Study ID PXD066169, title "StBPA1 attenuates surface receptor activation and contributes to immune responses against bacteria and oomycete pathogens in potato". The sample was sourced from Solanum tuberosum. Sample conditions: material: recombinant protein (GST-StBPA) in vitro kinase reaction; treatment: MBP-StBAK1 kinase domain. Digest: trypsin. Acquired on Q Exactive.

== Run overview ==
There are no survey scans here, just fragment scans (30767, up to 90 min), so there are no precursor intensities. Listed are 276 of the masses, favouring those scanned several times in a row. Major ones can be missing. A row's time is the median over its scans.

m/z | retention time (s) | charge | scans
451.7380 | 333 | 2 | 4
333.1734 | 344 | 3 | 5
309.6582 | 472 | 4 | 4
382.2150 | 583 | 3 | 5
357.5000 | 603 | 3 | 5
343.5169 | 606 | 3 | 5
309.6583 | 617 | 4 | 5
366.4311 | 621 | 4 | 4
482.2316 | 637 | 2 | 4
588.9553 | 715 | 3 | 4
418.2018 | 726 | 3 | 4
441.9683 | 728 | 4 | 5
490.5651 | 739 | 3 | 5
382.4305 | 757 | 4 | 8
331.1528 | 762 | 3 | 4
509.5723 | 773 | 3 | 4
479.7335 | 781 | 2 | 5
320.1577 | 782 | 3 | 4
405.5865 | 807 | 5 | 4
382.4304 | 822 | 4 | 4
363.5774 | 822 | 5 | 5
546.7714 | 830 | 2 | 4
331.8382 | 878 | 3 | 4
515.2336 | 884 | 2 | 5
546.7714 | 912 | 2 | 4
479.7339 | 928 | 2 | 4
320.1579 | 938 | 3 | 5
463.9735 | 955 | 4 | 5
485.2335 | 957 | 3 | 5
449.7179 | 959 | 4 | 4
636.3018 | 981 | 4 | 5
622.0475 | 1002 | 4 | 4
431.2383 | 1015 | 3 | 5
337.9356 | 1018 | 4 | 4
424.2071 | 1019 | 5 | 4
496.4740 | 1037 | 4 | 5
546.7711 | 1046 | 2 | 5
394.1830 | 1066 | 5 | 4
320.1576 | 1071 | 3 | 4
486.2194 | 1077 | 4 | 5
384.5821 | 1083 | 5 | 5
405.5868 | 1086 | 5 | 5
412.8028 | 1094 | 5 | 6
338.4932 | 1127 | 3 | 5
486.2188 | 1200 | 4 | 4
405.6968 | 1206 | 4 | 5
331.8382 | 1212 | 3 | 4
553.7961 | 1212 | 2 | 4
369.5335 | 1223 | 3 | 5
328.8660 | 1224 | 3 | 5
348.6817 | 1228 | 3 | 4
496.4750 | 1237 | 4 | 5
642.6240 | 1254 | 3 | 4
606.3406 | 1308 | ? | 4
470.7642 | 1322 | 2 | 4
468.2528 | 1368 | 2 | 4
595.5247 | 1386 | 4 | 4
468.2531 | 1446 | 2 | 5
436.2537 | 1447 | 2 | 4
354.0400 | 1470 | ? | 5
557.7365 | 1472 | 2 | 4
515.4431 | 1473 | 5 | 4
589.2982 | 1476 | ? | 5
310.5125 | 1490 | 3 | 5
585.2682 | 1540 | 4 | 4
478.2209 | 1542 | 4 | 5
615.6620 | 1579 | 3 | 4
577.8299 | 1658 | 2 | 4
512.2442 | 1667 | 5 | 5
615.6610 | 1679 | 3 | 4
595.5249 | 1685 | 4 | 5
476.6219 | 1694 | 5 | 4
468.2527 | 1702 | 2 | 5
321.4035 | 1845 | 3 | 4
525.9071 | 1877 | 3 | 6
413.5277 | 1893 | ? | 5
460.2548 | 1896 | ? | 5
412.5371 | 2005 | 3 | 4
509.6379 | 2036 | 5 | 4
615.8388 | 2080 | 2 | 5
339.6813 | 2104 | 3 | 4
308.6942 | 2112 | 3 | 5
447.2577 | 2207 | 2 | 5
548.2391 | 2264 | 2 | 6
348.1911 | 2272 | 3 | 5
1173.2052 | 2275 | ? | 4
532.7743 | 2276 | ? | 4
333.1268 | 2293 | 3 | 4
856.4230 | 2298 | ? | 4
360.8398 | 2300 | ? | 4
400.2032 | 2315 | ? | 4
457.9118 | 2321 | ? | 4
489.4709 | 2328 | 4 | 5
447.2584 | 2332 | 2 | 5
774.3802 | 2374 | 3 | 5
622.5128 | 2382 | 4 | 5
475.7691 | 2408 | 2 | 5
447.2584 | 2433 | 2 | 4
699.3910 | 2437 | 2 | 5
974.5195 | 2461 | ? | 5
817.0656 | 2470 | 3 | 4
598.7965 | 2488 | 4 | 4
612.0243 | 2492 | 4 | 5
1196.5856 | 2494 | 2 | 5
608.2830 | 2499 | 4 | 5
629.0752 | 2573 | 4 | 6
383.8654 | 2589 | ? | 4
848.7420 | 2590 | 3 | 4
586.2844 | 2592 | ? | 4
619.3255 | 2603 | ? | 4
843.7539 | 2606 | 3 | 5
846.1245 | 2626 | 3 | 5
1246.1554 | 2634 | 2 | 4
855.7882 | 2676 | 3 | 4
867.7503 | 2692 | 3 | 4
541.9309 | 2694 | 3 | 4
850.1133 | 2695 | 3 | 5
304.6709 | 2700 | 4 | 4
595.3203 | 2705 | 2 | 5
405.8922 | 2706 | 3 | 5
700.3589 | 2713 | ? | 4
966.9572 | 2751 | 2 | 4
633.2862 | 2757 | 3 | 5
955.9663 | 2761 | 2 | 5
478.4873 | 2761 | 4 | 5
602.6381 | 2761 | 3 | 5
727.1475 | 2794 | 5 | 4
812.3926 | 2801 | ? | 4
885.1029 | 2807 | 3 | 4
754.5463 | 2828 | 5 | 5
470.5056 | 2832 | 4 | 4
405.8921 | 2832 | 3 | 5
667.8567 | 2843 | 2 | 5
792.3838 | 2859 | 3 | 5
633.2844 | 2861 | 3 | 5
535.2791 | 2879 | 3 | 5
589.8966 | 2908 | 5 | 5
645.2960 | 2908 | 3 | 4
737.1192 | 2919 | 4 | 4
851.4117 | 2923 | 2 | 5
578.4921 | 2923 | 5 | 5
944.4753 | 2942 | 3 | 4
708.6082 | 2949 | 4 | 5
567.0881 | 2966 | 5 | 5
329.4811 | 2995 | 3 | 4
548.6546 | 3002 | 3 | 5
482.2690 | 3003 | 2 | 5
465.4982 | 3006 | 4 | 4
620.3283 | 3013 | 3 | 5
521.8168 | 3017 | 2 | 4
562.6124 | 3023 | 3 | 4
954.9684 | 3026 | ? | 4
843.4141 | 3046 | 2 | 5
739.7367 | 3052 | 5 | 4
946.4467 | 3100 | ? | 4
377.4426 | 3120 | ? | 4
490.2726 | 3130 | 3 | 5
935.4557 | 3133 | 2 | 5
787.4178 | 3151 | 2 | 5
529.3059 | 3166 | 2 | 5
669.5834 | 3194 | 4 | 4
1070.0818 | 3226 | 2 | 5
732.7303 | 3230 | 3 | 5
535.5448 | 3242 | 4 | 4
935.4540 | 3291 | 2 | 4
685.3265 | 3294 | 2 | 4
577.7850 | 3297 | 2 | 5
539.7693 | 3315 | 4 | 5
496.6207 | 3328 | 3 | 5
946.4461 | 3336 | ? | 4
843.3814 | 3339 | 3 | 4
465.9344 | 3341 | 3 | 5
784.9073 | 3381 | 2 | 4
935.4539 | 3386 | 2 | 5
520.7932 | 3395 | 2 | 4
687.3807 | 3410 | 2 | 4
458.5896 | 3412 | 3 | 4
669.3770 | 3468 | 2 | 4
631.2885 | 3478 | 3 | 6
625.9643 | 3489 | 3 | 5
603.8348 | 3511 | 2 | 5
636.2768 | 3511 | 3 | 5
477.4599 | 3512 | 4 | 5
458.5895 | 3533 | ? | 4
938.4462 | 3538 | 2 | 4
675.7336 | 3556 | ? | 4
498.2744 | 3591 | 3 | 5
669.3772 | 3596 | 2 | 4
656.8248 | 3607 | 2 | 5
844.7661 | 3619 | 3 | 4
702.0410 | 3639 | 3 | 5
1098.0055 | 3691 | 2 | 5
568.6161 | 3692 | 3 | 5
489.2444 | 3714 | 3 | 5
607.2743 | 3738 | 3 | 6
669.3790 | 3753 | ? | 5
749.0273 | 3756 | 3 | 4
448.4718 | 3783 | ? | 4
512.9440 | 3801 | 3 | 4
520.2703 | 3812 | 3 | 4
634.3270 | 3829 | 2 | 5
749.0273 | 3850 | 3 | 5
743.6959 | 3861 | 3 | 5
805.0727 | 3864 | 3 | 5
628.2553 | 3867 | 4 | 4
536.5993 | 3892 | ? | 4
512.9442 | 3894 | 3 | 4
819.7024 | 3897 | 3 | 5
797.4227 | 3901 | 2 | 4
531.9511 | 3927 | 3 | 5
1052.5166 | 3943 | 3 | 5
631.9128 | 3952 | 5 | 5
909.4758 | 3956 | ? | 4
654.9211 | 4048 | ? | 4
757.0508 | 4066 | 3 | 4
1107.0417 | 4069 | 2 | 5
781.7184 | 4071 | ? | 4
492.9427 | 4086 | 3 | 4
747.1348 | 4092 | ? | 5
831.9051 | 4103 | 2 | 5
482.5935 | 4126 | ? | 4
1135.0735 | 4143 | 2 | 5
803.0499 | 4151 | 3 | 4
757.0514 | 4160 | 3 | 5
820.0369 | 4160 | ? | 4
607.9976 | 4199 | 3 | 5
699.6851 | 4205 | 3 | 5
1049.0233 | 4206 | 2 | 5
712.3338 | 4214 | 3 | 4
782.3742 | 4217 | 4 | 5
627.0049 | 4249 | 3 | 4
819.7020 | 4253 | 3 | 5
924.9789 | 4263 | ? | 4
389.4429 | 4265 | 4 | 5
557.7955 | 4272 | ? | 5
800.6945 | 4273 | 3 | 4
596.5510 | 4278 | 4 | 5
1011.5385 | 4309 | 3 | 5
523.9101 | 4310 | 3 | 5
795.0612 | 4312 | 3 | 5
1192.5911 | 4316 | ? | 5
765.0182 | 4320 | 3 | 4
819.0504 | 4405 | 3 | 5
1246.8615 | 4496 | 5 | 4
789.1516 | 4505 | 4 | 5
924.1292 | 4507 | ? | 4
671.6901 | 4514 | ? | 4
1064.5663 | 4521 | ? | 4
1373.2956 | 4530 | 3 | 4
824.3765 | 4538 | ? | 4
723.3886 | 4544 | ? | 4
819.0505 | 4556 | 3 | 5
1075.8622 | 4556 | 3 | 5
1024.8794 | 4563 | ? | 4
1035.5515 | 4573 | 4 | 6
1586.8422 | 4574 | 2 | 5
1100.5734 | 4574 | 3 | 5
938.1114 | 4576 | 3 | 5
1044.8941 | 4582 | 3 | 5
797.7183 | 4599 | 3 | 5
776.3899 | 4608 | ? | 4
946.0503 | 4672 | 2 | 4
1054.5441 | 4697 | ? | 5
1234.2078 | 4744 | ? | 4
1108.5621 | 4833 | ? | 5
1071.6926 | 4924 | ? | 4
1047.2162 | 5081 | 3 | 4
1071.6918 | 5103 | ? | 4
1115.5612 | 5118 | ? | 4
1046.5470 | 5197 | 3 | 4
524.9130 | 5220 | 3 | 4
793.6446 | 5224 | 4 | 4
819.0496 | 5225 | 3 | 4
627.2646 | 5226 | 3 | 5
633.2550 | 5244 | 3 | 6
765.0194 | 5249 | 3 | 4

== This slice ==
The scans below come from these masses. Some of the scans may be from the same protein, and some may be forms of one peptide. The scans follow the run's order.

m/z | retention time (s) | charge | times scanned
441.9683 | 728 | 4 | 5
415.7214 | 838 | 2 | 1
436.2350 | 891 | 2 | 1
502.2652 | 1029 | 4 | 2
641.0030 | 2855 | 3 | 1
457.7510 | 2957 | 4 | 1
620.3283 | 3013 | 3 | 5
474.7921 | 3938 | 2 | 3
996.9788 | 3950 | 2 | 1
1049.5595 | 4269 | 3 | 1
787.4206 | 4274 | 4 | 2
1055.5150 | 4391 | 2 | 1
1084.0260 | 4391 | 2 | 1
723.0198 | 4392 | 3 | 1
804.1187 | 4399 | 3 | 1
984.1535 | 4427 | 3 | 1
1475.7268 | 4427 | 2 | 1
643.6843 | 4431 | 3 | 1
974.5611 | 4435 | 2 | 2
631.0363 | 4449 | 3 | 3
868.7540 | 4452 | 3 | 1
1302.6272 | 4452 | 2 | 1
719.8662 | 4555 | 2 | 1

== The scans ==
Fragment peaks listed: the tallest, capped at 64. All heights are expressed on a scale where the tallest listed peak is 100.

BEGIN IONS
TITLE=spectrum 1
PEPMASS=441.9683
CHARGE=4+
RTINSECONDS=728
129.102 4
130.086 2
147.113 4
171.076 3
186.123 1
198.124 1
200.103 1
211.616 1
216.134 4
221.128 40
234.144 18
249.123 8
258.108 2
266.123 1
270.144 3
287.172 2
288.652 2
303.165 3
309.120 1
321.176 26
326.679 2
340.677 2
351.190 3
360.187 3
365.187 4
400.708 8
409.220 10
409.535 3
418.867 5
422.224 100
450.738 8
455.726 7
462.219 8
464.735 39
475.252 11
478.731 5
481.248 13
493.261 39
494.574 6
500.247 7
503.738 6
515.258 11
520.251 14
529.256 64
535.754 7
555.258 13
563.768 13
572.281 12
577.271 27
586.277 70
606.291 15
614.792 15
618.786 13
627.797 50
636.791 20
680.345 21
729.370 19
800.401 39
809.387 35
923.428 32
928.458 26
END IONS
Top candidate: none found

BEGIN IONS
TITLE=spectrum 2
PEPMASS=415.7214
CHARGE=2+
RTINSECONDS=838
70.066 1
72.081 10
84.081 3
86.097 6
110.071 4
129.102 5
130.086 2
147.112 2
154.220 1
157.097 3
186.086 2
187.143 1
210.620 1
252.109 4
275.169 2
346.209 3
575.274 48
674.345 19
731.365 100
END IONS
Top candidate: VGVDNAGAK
Confidence: near certain
Marked peaks:
- y1, 147.11
- y3, 275.17
- y4, 346.21
- y6, 575.27
- y7, 674.35
- y8, 731.37
- b2, 157.10
- y1-17, 130.09
- a2, 129.10
- int NA, 186.09
- V immonium, 72.08
- K-17 immonium, 84.08

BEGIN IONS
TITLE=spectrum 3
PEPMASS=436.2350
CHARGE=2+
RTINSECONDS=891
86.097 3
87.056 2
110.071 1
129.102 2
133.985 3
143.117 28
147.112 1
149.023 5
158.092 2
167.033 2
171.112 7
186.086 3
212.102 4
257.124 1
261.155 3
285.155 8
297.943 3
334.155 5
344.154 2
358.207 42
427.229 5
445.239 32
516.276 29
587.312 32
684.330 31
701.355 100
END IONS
Top candidate: GINAASPNK
Confidence: near certain
Marked peaks:
- y1, 147.11
- y2, 261.16
- y3, 358.21
- y4, 445.24
- y5, 516.28
- y6, 587.31
- y7, 701.36
- b2, 171.11
- b3, 285.16
- b5, 427.23
- y1-18, 129.10
- y7-17, 684.33
- a2, 143.12
- int NA-28, 158.09
- int NA, 186.09
- int PN, 212.10
- int NAA, 257.12
- int NAAS, 344.15
- L/I immonium, 86.10
- N immonium, 87.06

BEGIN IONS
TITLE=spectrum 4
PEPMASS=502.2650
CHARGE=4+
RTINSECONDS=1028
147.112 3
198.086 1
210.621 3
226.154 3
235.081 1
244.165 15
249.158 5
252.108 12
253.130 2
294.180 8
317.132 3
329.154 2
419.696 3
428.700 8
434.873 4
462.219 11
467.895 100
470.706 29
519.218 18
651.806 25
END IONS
Top candidate: no reliable match

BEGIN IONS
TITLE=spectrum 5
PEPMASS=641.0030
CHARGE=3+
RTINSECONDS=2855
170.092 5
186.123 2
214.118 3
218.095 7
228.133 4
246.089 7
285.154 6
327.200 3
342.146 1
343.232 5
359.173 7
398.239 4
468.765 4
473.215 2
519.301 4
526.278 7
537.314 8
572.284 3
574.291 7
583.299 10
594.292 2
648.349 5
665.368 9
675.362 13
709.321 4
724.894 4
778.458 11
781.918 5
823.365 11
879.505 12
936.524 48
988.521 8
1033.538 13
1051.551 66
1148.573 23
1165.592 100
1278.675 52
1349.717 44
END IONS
Top candidate: no peptide assigned

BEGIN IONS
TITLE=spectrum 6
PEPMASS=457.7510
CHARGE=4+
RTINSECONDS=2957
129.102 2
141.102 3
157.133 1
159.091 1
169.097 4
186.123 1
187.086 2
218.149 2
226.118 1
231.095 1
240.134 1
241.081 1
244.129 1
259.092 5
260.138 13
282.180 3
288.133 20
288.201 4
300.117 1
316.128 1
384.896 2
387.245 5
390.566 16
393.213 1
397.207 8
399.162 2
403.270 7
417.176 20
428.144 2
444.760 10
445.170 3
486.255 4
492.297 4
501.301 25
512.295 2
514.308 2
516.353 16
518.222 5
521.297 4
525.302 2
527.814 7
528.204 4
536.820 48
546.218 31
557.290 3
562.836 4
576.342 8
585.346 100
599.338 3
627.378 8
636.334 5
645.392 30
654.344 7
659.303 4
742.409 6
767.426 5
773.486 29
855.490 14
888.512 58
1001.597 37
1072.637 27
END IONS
Top candidate: TWEEIPALDKELK(+57.02)AK
Confidence: likely
Marked peaks:
- y2, 218.15
- y4, 516.35
- y5, 645.39
- y6, 773.49
- y6^2+, 387.25
- y7, 888.51
- y7^2+, 444.76
- y8, 1001.60
- y8^2+, 501.30
- y9, 1072.64
- y9^2+, 536.82
- y10^2+, 585.35
- y10^3+, 390.57
- b2, 288.13
- b3, 417.18
- b4, 546.22
- b5, 659.30
- y1-18, 129.10
- y5-18, 627.38
- y8-18^2+, 492.30
- y9-18^2+, 527.81
- y10-18^2+, 576.34
- b3-18, 399.16
- b4-18, 528.20
- a2, 260.14
- a4, 518.22
- int PA-28, 141.10
- int PA, 169.10
- int EE-28, 231.10
- int EE-18, 241.08
- int DK, 244.13
- int EE, 259.09
- int IPA, 282.18
- int WE, 316.13
- int PALD, 397.21
- int WEE, 445.17
- int LDKE, 486.26
- int PALDK, 525.30
- int PALDKE, 654.34
- W immonium, 159.09

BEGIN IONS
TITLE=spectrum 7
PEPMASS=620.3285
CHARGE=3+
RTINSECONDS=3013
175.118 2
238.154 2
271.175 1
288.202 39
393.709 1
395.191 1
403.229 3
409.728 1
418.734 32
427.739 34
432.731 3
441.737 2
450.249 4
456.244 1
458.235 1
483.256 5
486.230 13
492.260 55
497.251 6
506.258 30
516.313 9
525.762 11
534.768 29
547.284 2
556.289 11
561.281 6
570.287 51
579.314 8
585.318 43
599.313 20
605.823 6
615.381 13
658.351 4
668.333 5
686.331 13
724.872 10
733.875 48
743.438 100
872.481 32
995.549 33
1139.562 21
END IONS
Top candidate: not identified

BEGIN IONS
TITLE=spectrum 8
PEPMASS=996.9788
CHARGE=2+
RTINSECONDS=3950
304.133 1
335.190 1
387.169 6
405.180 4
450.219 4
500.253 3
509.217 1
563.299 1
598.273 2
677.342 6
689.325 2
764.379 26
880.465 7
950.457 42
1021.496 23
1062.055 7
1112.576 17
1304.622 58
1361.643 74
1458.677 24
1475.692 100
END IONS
Top candidate: TAMTINGPWAWSNIDTSK
Confidence: near certain
Marked peaks:
- y3, 335.19
- y4, 450.22
- y5, 563.30
- y6, 677.34
- y7, 764.38
- y8, 950.46
- y9, 1021.50
- y11, 1304.62
- y12, 1361.64
- y13, 1475.69
- b3, 304.13
- b4, 405.18
- b7, 689.33
- y13-17, 1458.68
- b4-18, 387.17
- b5-18, 500.25

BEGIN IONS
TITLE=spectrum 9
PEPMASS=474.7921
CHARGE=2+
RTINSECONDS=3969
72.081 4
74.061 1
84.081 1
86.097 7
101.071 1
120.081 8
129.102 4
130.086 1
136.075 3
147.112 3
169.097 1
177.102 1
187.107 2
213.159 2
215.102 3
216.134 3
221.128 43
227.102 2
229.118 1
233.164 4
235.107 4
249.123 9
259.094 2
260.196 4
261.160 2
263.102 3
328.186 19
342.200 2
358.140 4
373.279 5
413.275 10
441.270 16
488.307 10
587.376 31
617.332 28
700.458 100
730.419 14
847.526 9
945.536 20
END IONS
Top candidate: TFLVDLIK
Confidence: near certain
Marked peaks:
- y1, 147.11
- y2, 260.20
- y3, 373.28
- y4, 488.31
- y5, 587.38
- y6, 700.46
- y7, 847.53
- b2, 249.12
- y1-18, 129.10
- y1-17, 130.09
- a1, 74.06
- a2, 221.13
- int VD-28, 187.11
- int LV, 213.16
- int VD, 215.10
- int DL, 229.12
- int FL-28, 233.16
- int FL, 261.16
- int LVD, 328.19
- int DLI, 342.20
- int LVDL, 441.27
- V immonium, 72.08
- K-17 immonium, 84.08
- L/I immonium, 86.10
- F immonium, 120.08

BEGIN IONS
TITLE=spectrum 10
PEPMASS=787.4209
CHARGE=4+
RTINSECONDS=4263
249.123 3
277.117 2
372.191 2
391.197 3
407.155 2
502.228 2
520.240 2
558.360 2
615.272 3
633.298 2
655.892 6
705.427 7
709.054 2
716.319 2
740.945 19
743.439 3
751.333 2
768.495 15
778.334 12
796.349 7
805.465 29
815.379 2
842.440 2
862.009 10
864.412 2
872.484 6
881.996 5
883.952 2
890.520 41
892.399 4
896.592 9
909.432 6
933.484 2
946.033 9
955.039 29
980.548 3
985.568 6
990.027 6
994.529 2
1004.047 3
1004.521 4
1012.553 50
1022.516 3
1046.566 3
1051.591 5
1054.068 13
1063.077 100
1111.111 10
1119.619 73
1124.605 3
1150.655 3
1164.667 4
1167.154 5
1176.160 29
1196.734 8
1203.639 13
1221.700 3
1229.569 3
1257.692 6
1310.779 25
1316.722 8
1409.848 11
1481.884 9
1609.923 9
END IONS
Top candidate: EFLENYLLTDEGLEAVNK(+57.02)DKPLGAVALK
Confidence: toss-up
Also possible: EFLENYLLTDEGLEAVNKD(+57.02)KPLGAVALK - long shot
The peaks do not settle the modification site.
Marked peaks for the leading candidate:
- y6, 558.36
- y8, 768.50
- y9, 896.59
- y11, 1196.73
- y12, 1310.78
- y12^2+, 655.89
- y13, 1409.85
- y13^2+, 705.43
- y14^2+, 740.95
- y15, 1609.92
- y15^2+, 805.47
- y16^2+, 862.01
- y17^2+, 890.52
- y18^2+, 955.04
- y19^2+, 1012.55
- y20^2+, 1063.08
- y20^3+, 709.05
- y21^2+, 1119.62
- y22^2+, 1176.16
- y23^2+, 1257.69
- b2, 277.12
- b6, 796.35
- b7, 909.43
- b8, 1022.52
- y18-18^2+, 946.03
- y19-17^2+, 1004.05
- y20-18^2+, 1054.07
- y21-17^2+, 1111.11
- y22-18^2+, 1167.15
- b3-18, 372.19
- b5-18, 615.27
- b6-18, 778.33
- b7-17, 892.40
- a2, 249.12
- a8, 994.53
- int NYL, 391.20
- int ENY, 407.16
- int LENY, 520.24

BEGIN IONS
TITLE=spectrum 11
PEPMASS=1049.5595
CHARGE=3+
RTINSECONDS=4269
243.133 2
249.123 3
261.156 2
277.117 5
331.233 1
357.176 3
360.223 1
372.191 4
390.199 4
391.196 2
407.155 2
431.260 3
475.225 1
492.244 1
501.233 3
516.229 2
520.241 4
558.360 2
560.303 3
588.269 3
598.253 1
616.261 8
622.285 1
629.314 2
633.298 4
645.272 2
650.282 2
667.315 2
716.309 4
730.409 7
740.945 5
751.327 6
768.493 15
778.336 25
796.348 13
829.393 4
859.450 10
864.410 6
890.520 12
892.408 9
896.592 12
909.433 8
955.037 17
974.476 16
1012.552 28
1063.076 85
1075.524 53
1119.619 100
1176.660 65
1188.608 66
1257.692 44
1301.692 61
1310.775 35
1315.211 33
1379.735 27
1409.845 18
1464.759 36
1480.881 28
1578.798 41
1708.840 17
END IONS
Top candidate: EFLENYLLTDEGLEAVNK(+57.02)DKPLGAVALK
Confidence: toss-up
Also possible: EFLENYLLTDEGLEAVNKD(+57.02)KPLGAVALK - long shot
The peaks do not settle the modification site.
Marked peaks for the leading candidate:
- y3, 331.23
- y6, 558.36
- y8, 768.49
- y9, 896.59
- y12, 1310.78
- y13, 1409.85
- y14, 1480.88
- y14^2+, 740.95
- y17^2+, 890.52
- y18^2+, 955.04
- y19^2+, 1012.55
- y20^2+, 1063.08
- y21^2+, 1119.62
- y23^2+, 1257.69
- b2, 277.12
- b3, 390.20
- b6, 796.35
- b7, 909.43
- b3-18, 372.19
- b4-18, 501.23
- b5-17, 616.26
- b6-18, 778.34
- b7-17, 892.41
- a2, 249.12
- int LE, 243.13
- int LEN, 357.18
- int NYL, 391.20
- int ENY, 407.16
- int LENY, 520.24

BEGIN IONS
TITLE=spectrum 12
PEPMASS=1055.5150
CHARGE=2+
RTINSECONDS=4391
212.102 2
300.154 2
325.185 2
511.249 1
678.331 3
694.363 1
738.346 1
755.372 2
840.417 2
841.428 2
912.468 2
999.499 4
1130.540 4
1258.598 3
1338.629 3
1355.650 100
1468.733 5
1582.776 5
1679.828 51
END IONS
Top candidate: GEIMPNIPQMSAFWYAVR
Confidence: near certain
Marked peaks:
- y5, 694.36
- y6, 841.43
- y7, 912.47
- y8, 999.50
- y9, 1130.54
- y10, 1258.60
- y11, 1355.65
- y11^2+, 678.33
- y12, 1468.73
- y13, 1582.78
- y14, 1679.83
- y14^2+, 840.42
- b3, 300.15
- b7, 755.37
- y11-17, 1338.63
- b7-17, 738.35
- int PN, 212.10
- int PNI, 325.19

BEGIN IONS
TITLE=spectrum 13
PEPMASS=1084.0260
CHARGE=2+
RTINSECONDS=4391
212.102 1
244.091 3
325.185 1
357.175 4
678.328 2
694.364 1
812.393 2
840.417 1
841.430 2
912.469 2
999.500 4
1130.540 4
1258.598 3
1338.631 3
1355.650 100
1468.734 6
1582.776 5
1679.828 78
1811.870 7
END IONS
Relative to scan 12, the neutral mass is about 57.02 Da heavier. The peaks in common include that scan's y9, y10, y11, y11^2+, y12, y13, y14 and y14^2+. Shifted by that mass: scan 12's b3 to 357.18, b7 to 812.39.
Top candidate: (+57.02)-GEIMPNIPQMSAFWYAVR
Confidence: toss-up
Also possible: GE(+57.02)IMPNIPQMSAFWYAVR - long shot
The peaks do not settle the modification site.
Marked peaks for the leading candidate:
- y5, 694.36
- y6, 841.43
- y7, 912.47
- y8, 999.50
- y9, 1130.54
- y10, 1258.60
- y11, 1355.65
- y11^2+, 678.33
- y12, 1468.73
- y13, 1582.78
- y14, 1679.83
- y14^2+, 840.42
- b2, 244.09
- b3, 357.18
- b7, 812.39
- y11-17, 1338.63
- int PN, 212.10
- int PNI, 325.19

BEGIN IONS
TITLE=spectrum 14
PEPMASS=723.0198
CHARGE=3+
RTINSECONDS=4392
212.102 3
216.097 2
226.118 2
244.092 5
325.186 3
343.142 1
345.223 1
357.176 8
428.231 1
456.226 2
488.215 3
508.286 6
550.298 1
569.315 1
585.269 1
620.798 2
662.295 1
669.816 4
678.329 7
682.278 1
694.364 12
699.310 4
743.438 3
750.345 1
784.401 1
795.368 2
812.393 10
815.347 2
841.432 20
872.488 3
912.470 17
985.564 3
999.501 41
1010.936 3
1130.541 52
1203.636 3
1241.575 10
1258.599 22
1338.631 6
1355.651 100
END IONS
Top candidate: (+57.02)-GEIMPNIPQMSAFWYAVR
Confidence: toss-up
Also possible: GE(+57.02)IMPNIPQMSAFWYAVR - long shot
The peaks do not settle the modification site.
Marked peaks for the leading candidate:
- y3, 345.22
- y4, 508.29
- y5, 694.36
- y6, 841.43
- y7, 912.47
- y8, 999.50
- y9, 1130.54
- y10, 1258.60
- y11, 1355.65
- y11^2+, 678.33
- b2, 244.09
- b3, 357.18
- b4, 488.22
- b5, 585.27
- b6, 699.31
- b7, 812.39
- y10-17, 1241.58
- y10-18^2+, 620.80
- y11-17, 1338.63
- y11-17^2+, 669.82
- b6-17, 682.28
- b7-17, 795.37
- a2, 216.10
- a7, 784.40
- int PN, 212.10
- int PQ, 226.12
- int PNI, 325.19
- int MPN, 343.14
- int IMPN, 456.23
- int PNIPQ, 550.30
- int PQMSAF, 662.30

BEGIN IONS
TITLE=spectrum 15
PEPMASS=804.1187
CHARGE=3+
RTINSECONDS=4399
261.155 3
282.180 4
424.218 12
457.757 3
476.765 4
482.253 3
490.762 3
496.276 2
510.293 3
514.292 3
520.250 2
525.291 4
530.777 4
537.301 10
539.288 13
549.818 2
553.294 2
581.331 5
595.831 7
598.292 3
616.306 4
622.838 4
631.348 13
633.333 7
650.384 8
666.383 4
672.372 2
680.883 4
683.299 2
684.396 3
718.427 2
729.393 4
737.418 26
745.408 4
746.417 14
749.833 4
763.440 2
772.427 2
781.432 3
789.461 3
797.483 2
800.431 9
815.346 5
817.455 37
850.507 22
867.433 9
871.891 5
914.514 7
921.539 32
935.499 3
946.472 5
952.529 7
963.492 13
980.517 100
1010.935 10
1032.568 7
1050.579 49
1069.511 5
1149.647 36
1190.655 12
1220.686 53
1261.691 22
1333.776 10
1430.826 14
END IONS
Top candidate: YNGK(+57.02)LIAYPIAVEALSLIYNK
Confidence: likely
Also possible: (+57.02)-YNGKLIAYPIAVEALSLIYNK - long shot
The peaks do not settle the modification site.
Marked peaks for the leading candidate:
- y2, 261.16
- y3, 424.22
- y4, 537.30
- y5, 650.38
- y6, 737.42
- y7, 850.51
- y8, 921.54
- y9, 1050.58
- y10, 1149.65
- y11, 1220.69
- y12, 1333.78
- y13, 1430.83
- b4, 520.25
- b5, 633.33
- b6, 746.42
- b7, 817.46
- b8, 980.52
- b8^2+, 490.76
- b9^2+, 539.29
- b10, 1190.66
- b10^2+, 595.83
- b11, 1261.69
- b11^2+, 631.35
- b12^2+, 680.88
- b13^2+, 745.41
- y9-18, 1032.57
- b5-17, 616.31
- b6-17, 729.39
- b7-17, 800.43
- b8-17, 963.49
- b8-17^2+, 482.25
- b9-17^2+, 530.78
- b11-17^2+, 622.84
- b12-17^2+, 672.37
- a6, 718.43
- a7, 789.46
- a8, 952.53
- int PIA, 282.18
- int PIAVE, 510.29
- int PIAVEA, 581.33

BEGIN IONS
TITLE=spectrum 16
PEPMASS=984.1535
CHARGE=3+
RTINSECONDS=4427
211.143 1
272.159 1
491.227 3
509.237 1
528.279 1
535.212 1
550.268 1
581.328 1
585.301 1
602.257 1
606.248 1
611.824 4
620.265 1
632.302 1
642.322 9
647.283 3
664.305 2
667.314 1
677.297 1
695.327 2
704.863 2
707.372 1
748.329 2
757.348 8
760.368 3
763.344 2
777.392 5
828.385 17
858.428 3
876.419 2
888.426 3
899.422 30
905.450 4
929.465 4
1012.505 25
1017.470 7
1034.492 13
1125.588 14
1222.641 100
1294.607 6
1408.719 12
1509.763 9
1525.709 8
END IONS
Top candidate: SALMFNLQEPYFTWPLIAADGGYAFK
Confidence: near certain
Marked peaks:
- y4, 528.28
- y5, 585.30
- y6, 642.32
- y7, 757.35
- y8, 828.39
- y9, 899.42
- y10, 1012.51
- y11, 1125.59
- y12, 1222.64
- y12^2+, 611.82
- y13, 1408.72
- y13^2+, 704.86
- y14, 1509.76
- b3, 272.16
- b5, 550.27
- b6, 664.31
- b7, 777.39
- b8, 905.45
- b9, 1034.49
- b11, 1294.61
- b6-17, 647.28
- b7-17, 760.37
- b8-17, 888.43
- b9-17, 1017.47
- b13-17, 1525.71
- int PL, 211.14
- int PYFT, 509.24
- int PLIAAD, 581.33

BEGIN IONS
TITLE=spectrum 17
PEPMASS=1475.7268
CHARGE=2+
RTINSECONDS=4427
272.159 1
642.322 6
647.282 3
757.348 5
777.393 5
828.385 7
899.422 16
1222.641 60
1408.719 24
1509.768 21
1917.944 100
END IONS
The same neutral mass as scan 16, in a different charge state and at about the same time. Shared peaks include that scan's b7, y6, y7, y8, y9, y12, y13 and y14.
Top candidate: SALMFNLQEPYFTWPLIAADGGYAFK
Confidence: very likely
Marked peaks:
- y6, 642.32
- y7, 757.35
- y8, 828.39
- y9, 899.42
- y12, 1222.64
- y13, 1408.72
- y14, 1509.77
- b3, 272.16
- b7, 777.39
- b6-17, 647.28

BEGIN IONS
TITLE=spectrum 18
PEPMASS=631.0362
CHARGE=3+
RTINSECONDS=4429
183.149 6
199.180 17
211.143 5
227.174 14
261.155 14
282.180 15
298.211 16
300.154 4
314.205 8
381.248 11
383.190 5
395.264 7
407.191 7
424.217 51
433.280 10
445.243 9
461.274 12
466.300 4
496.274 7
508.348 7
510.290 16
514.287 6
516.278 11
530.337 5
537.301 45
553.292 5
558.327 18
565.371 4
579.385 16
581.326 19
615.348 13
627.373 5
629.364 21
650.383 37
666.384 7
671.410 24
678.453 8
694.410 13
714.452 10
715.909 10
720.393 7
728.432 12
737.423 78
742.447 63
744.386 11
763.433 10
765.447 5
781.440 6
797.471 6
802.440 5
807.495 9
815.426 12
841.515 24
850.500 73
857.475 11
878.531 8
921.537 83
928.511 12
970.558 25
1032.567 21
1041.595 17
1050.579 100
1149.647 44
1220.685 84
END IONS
Top candidate: LIAYPIAVEALSLIYNK
Confidence: near certain
Marked peaks:
- y2, 261.16
- y3, 424.22
- y4, 537.30
- y5, 650.38
- y6, 737.42
- y7, 850.50
- y8, 921.54
- y9, 1050.58
- y10, 1149.65
- y11, 1220.69
- y13^2+, 715.91
- b2, 227.17
- b3, 298.21
- b4, 461.27
- b5, 558.33
- b6, 671.41
- b7, 742.45
- b8, 841.52
- b9, 970.56
- b10, 1041.60
- y3-17, 407.19
- y6-17, 720.39
- y9-18, 1032.57
- a2, 199.18
- a4, 433.28
- a7, 714.45
- int PI-28, 183.15
- int PI, 211.14
- int PIA, 282.18
- int AVE, 300.15
- int LSL, 314.21
- int PIAV, 381.25
- int IAYP, 445.24
- int PIAVE, 510.29
- int PIAVEA, 581.33

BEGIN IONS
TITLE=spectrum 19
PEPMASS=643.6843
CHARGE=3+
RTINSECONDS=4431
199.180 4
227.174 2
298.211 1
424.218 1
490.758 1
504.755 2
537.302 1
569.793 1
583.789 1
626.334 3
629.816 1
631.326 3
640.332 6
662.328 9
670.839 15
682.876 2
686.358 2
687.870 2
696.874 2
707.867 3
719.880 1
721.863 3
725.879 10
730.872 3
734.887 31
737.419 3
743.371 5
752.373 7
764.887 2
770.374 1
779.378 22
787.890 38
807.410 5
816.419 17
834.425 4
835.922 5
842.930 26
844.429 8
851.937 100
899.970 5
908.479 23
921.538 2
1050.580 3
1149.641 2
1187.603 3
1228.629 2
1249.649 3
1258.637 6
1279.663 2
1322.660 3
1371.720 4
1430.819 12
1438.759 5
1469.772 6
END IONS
Compared with scan 18, the neutral mass is about 37.94 Da heavier. Shared peaks include scan 18's b2, b3, y3, y4, y6 and y8. Shifted by that mass, divided by the ion's charge: that scan's y10 to 1187.60, y11 to 1258.64, y13^2+ to 734.89.
Top candidate: LIAYPIAVEALSLIYNK plus a calcium ion in place of two protons (+37.947 Da), site not determined
Confidence: very likely
Marked peaks:
- y3, 424.22
- y4, 537.30
- y6, 737.42
- y8, 921.54
- y10, 1187.60
- y11, 1258.64
- y11^2+, 629.82
- y12, 1371.72
- y12^2+, 686.36
- y13^2+, 734.89
- y14^2+, 816.42
- y15^2+, 851.94
- y16^2+, 908.48
- b2, 227.17
- b3, 298.21
- b12, 1279.66
- y13-18^2+, 725.88
- y14-18^2+, 807.41
- y15-18^2+, 842.93
- y16-17^2+, 899.97
- a2, 199.18

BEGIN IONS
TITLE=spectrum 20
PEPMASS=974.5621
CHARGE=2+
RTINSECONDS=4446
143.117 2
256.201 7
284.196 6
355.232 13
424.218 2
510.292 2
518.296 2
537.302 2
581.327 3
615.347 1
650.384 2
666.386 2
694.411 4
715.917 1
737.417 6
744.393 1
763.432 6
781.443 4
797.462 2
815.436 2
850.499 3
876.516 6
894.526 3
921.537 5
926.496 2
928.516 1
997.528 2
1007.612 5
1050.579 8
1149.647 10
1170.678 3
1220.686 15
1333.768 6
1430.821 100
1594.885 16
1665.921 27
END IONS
Compared with scan 18, this peptide measures about 57.02 Da heavier. Shared peaks include scan 18's y5, y6, y7, y8, y9, y10, y11 and y13^2+. Moved by the same mass: that scan's b2 to 284.20, b3 to 355.23, b4 to 518.30, b5 to 615.35.
Top candidate: (+57.02)-LIAYPIAVEALSLIYNK
Confidence: likely
Marked peaks:
- y3, 424.22
- y4, 537.30
- y5, 650.38
- y6, 737.42
- y7, 850.50
- y8, 921.54
- y9, 1050.58
- y10, 1149.65
- y11, 1220.69
- y12, 1333.77
- y13, 1430.82
- y13^2+, 715.92
- b2, 284.20
- b3, 355.23
- b4, 518.30
- b5, 615.35
- a1, 143.12
- a2, 256.20
- int PIAVE, 510.29
- int PIAVEA, 581.33

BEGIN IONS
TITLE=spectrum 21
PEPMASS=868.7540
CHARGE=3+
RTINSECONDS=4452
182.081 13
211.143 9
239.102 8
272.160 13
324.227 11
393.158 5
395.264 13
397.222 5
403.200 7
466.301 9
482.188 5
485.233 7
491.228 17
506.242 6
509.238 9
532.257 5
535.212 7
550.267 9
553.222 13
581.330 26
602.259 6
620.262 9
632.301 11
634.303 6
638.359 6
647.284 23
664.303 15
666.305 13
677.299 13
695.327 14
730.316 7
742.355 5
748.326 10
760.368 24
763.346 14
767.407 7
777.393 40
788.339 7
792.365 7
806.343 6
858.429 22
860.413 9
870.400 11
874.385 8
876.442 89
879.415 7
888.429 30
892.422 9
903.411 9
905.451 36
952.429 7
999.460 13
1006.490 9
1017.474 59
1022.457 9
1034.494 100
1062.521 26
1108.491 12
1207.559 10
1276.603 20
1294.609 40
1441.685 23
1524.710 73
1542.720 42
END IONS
Against scan 16, this peptide measures about 346.20 Da lighter. Recurring here: that scan's b3, b5, b7, b8, b9 and b11. Moved by the same mass: scan 16's y4 to 182.08 (y1 here), y5 to 239.10 (y2 here), y8 to 482.19 (y5 here), y9 to 553.22 (y6 here), y10 to 666.31 (y7 here).
Top candidate: SALMFNLQEPYFTWPLIAADGGY
Confidence: near certain
Marked peaks:
- y1, 182.08
- y2, 239.10
- y5, 482.19
- y6, 553.22
- y7, 666.31
- y9, 876.44
- y10, 1062.52
- b3, 272.16
- b4, 403.20
- b5, 550.27
- b7, 777.39
- b8, 905.45
- b9, 1034.49
- b11, 1294.61
- b12, 1441.69
- b13, 1542.72
- y6-18, 535.21
- y9-18, 858.43
- b5-18, 532.26
- b6-17, 647.28
- b7-17, 760.37
- b8-17, 888.43
- b9-17, 1017.47
- b11-18, 1276.60
- b13-18, 1524.71
- int PL, 211.14
- int PLI, 324.23
- int MFN, 393.16
- int PLIA, 395.26
- int WPL, 397.22
- int PLIAA, 466.30
- int NLQE, 485.23
- int LMFN, 506.24
- int PYFT, 509.24
- int PLIAAD, 581.33
- int PYFTWP, 792.37

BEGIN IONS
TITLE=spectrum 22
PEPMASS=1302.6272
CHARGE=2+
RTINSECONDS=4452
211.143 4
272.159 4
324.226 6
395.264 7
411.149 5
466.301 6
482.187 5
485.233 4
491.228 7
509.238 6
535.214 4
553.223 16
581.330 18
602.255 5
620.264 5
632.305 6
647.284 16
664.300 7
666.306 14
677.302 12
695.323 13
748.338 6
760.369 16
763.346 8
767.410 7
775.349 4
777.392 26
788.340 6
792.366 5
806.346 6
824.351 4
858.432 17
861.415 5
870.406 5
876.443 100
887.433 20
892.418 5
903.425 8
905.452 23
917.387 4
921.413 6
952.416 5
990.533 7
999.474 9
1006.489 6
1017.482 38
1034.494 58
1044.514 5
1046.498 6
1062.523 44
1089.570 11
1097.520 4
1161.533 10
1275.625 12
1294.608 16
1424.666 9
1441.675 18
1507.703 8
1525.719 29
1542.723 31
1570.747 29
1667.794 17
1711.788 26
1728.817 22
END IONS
The same neutral mass as scan 21, at another charge and at about the same time. The peaks in common include scan 21's b11, b12, b13, y5, y6, y7, y9 and y10.
Top candidate: SALMFNLQEPYFTWPLIAADGGY
Confidence: near certain
Marked peaks:
- y4, 411.15
- y5, 482.19
- y6, 553.22
- y7, 666.31
- y9, 876.44
- y10, 1062.52
- y14, 1570.75
- b3, 272.16
- b7, 777.39
- b8, 905.45
- b9, 1034.49
- b11, 1294.61
- b12, 1441.68
- b13, 1542.72
- y6-18, 535.21
- y9-18, 858.43
- y10-18, 1044.51
- b6-17, 647.28
- b7-17, 760.37
- b8-18, 887.43
- b14-17, 1711.79
- int PL, 211.14
- int PLI, 324.23
- int PLIA, 395.26
- int PLIAA, 466.30
- int NLQE, 485.23
- int PYFT, 509.24
- int PLIAAD, 581.33
- int PYFTWP, 792.37

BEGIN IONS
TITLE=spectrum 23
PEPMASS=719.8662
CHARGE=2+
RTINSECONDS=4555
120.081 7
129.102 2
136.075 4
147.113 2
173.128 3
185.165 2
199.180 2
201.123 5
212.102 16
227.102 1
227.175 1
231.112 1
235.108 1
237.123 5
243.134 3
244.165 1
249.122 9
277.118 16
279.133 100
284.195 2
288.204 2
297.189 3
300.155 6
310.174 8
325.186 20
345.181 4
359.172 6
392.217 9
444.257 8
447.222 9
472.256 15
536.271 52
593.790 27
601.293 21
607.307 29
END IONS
Top candidate: none found

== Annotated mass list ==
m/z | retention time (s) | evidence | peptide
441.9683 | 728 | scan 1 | unlabelled
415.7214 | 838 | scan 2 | VGVDNAGAK
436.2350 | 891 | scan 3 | GINAASPNK
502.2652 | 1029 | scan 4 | unlabelled
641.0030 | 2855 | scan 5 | unlabelled
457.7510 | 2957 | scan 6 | TWEEIPALDKELK(+57.02)AK (uncertain)
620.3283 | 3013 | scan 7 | unlabelled
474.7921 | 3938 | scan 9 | TFLVDLIK
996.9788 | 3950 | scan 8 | TAMTINGPWAWSNIDTSK
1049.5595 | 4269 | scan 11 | EFLENYLLTDEGLEAVNK(+57.02)DKPLGAVALK (uncertain)
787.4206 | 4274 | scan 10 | EFLENYLLTDEGLEAVNK(+57.02)DKPLGAVALK (uncertain)
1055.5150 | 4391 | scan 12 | GEIMPNIPQMSAFWYAVR
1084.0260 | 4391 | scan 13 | (+57.02)-GEIMPNIPQMSAFWYAVR (uncertain)
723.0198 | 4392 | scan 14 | (+57.02)-GEIMPNIPQMSAFWYAVR (only a guess)
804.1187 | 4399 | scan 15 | YNGK(+57.02)LIAYPIAVEALSLIYNK (uncertain)
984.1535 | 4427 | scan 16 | SALMFNLQEPYFTWPLIAADGGYAFK
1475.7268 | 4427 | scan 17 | SALMFNLQEPYFTWPLIAADGGYAFK
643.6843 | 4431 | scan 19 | LIAYPIAVEALSLIYNK and a calcium ion in place of two protons (+37.947 Da), position not fixed by the fragments
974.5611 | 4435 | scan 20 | (+57.02)-LIAYPIAVEALSLIYNK (uncertain)
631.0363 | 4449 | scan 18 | LIAYPIAVEALSLIYNK
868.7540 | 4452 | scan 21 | SALMFNLQEPYFTWPLIAADGGY
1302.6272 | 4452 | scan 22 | SALMFNLQEPYFTWPLIAADGGY
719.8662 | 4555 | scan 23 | unlabelled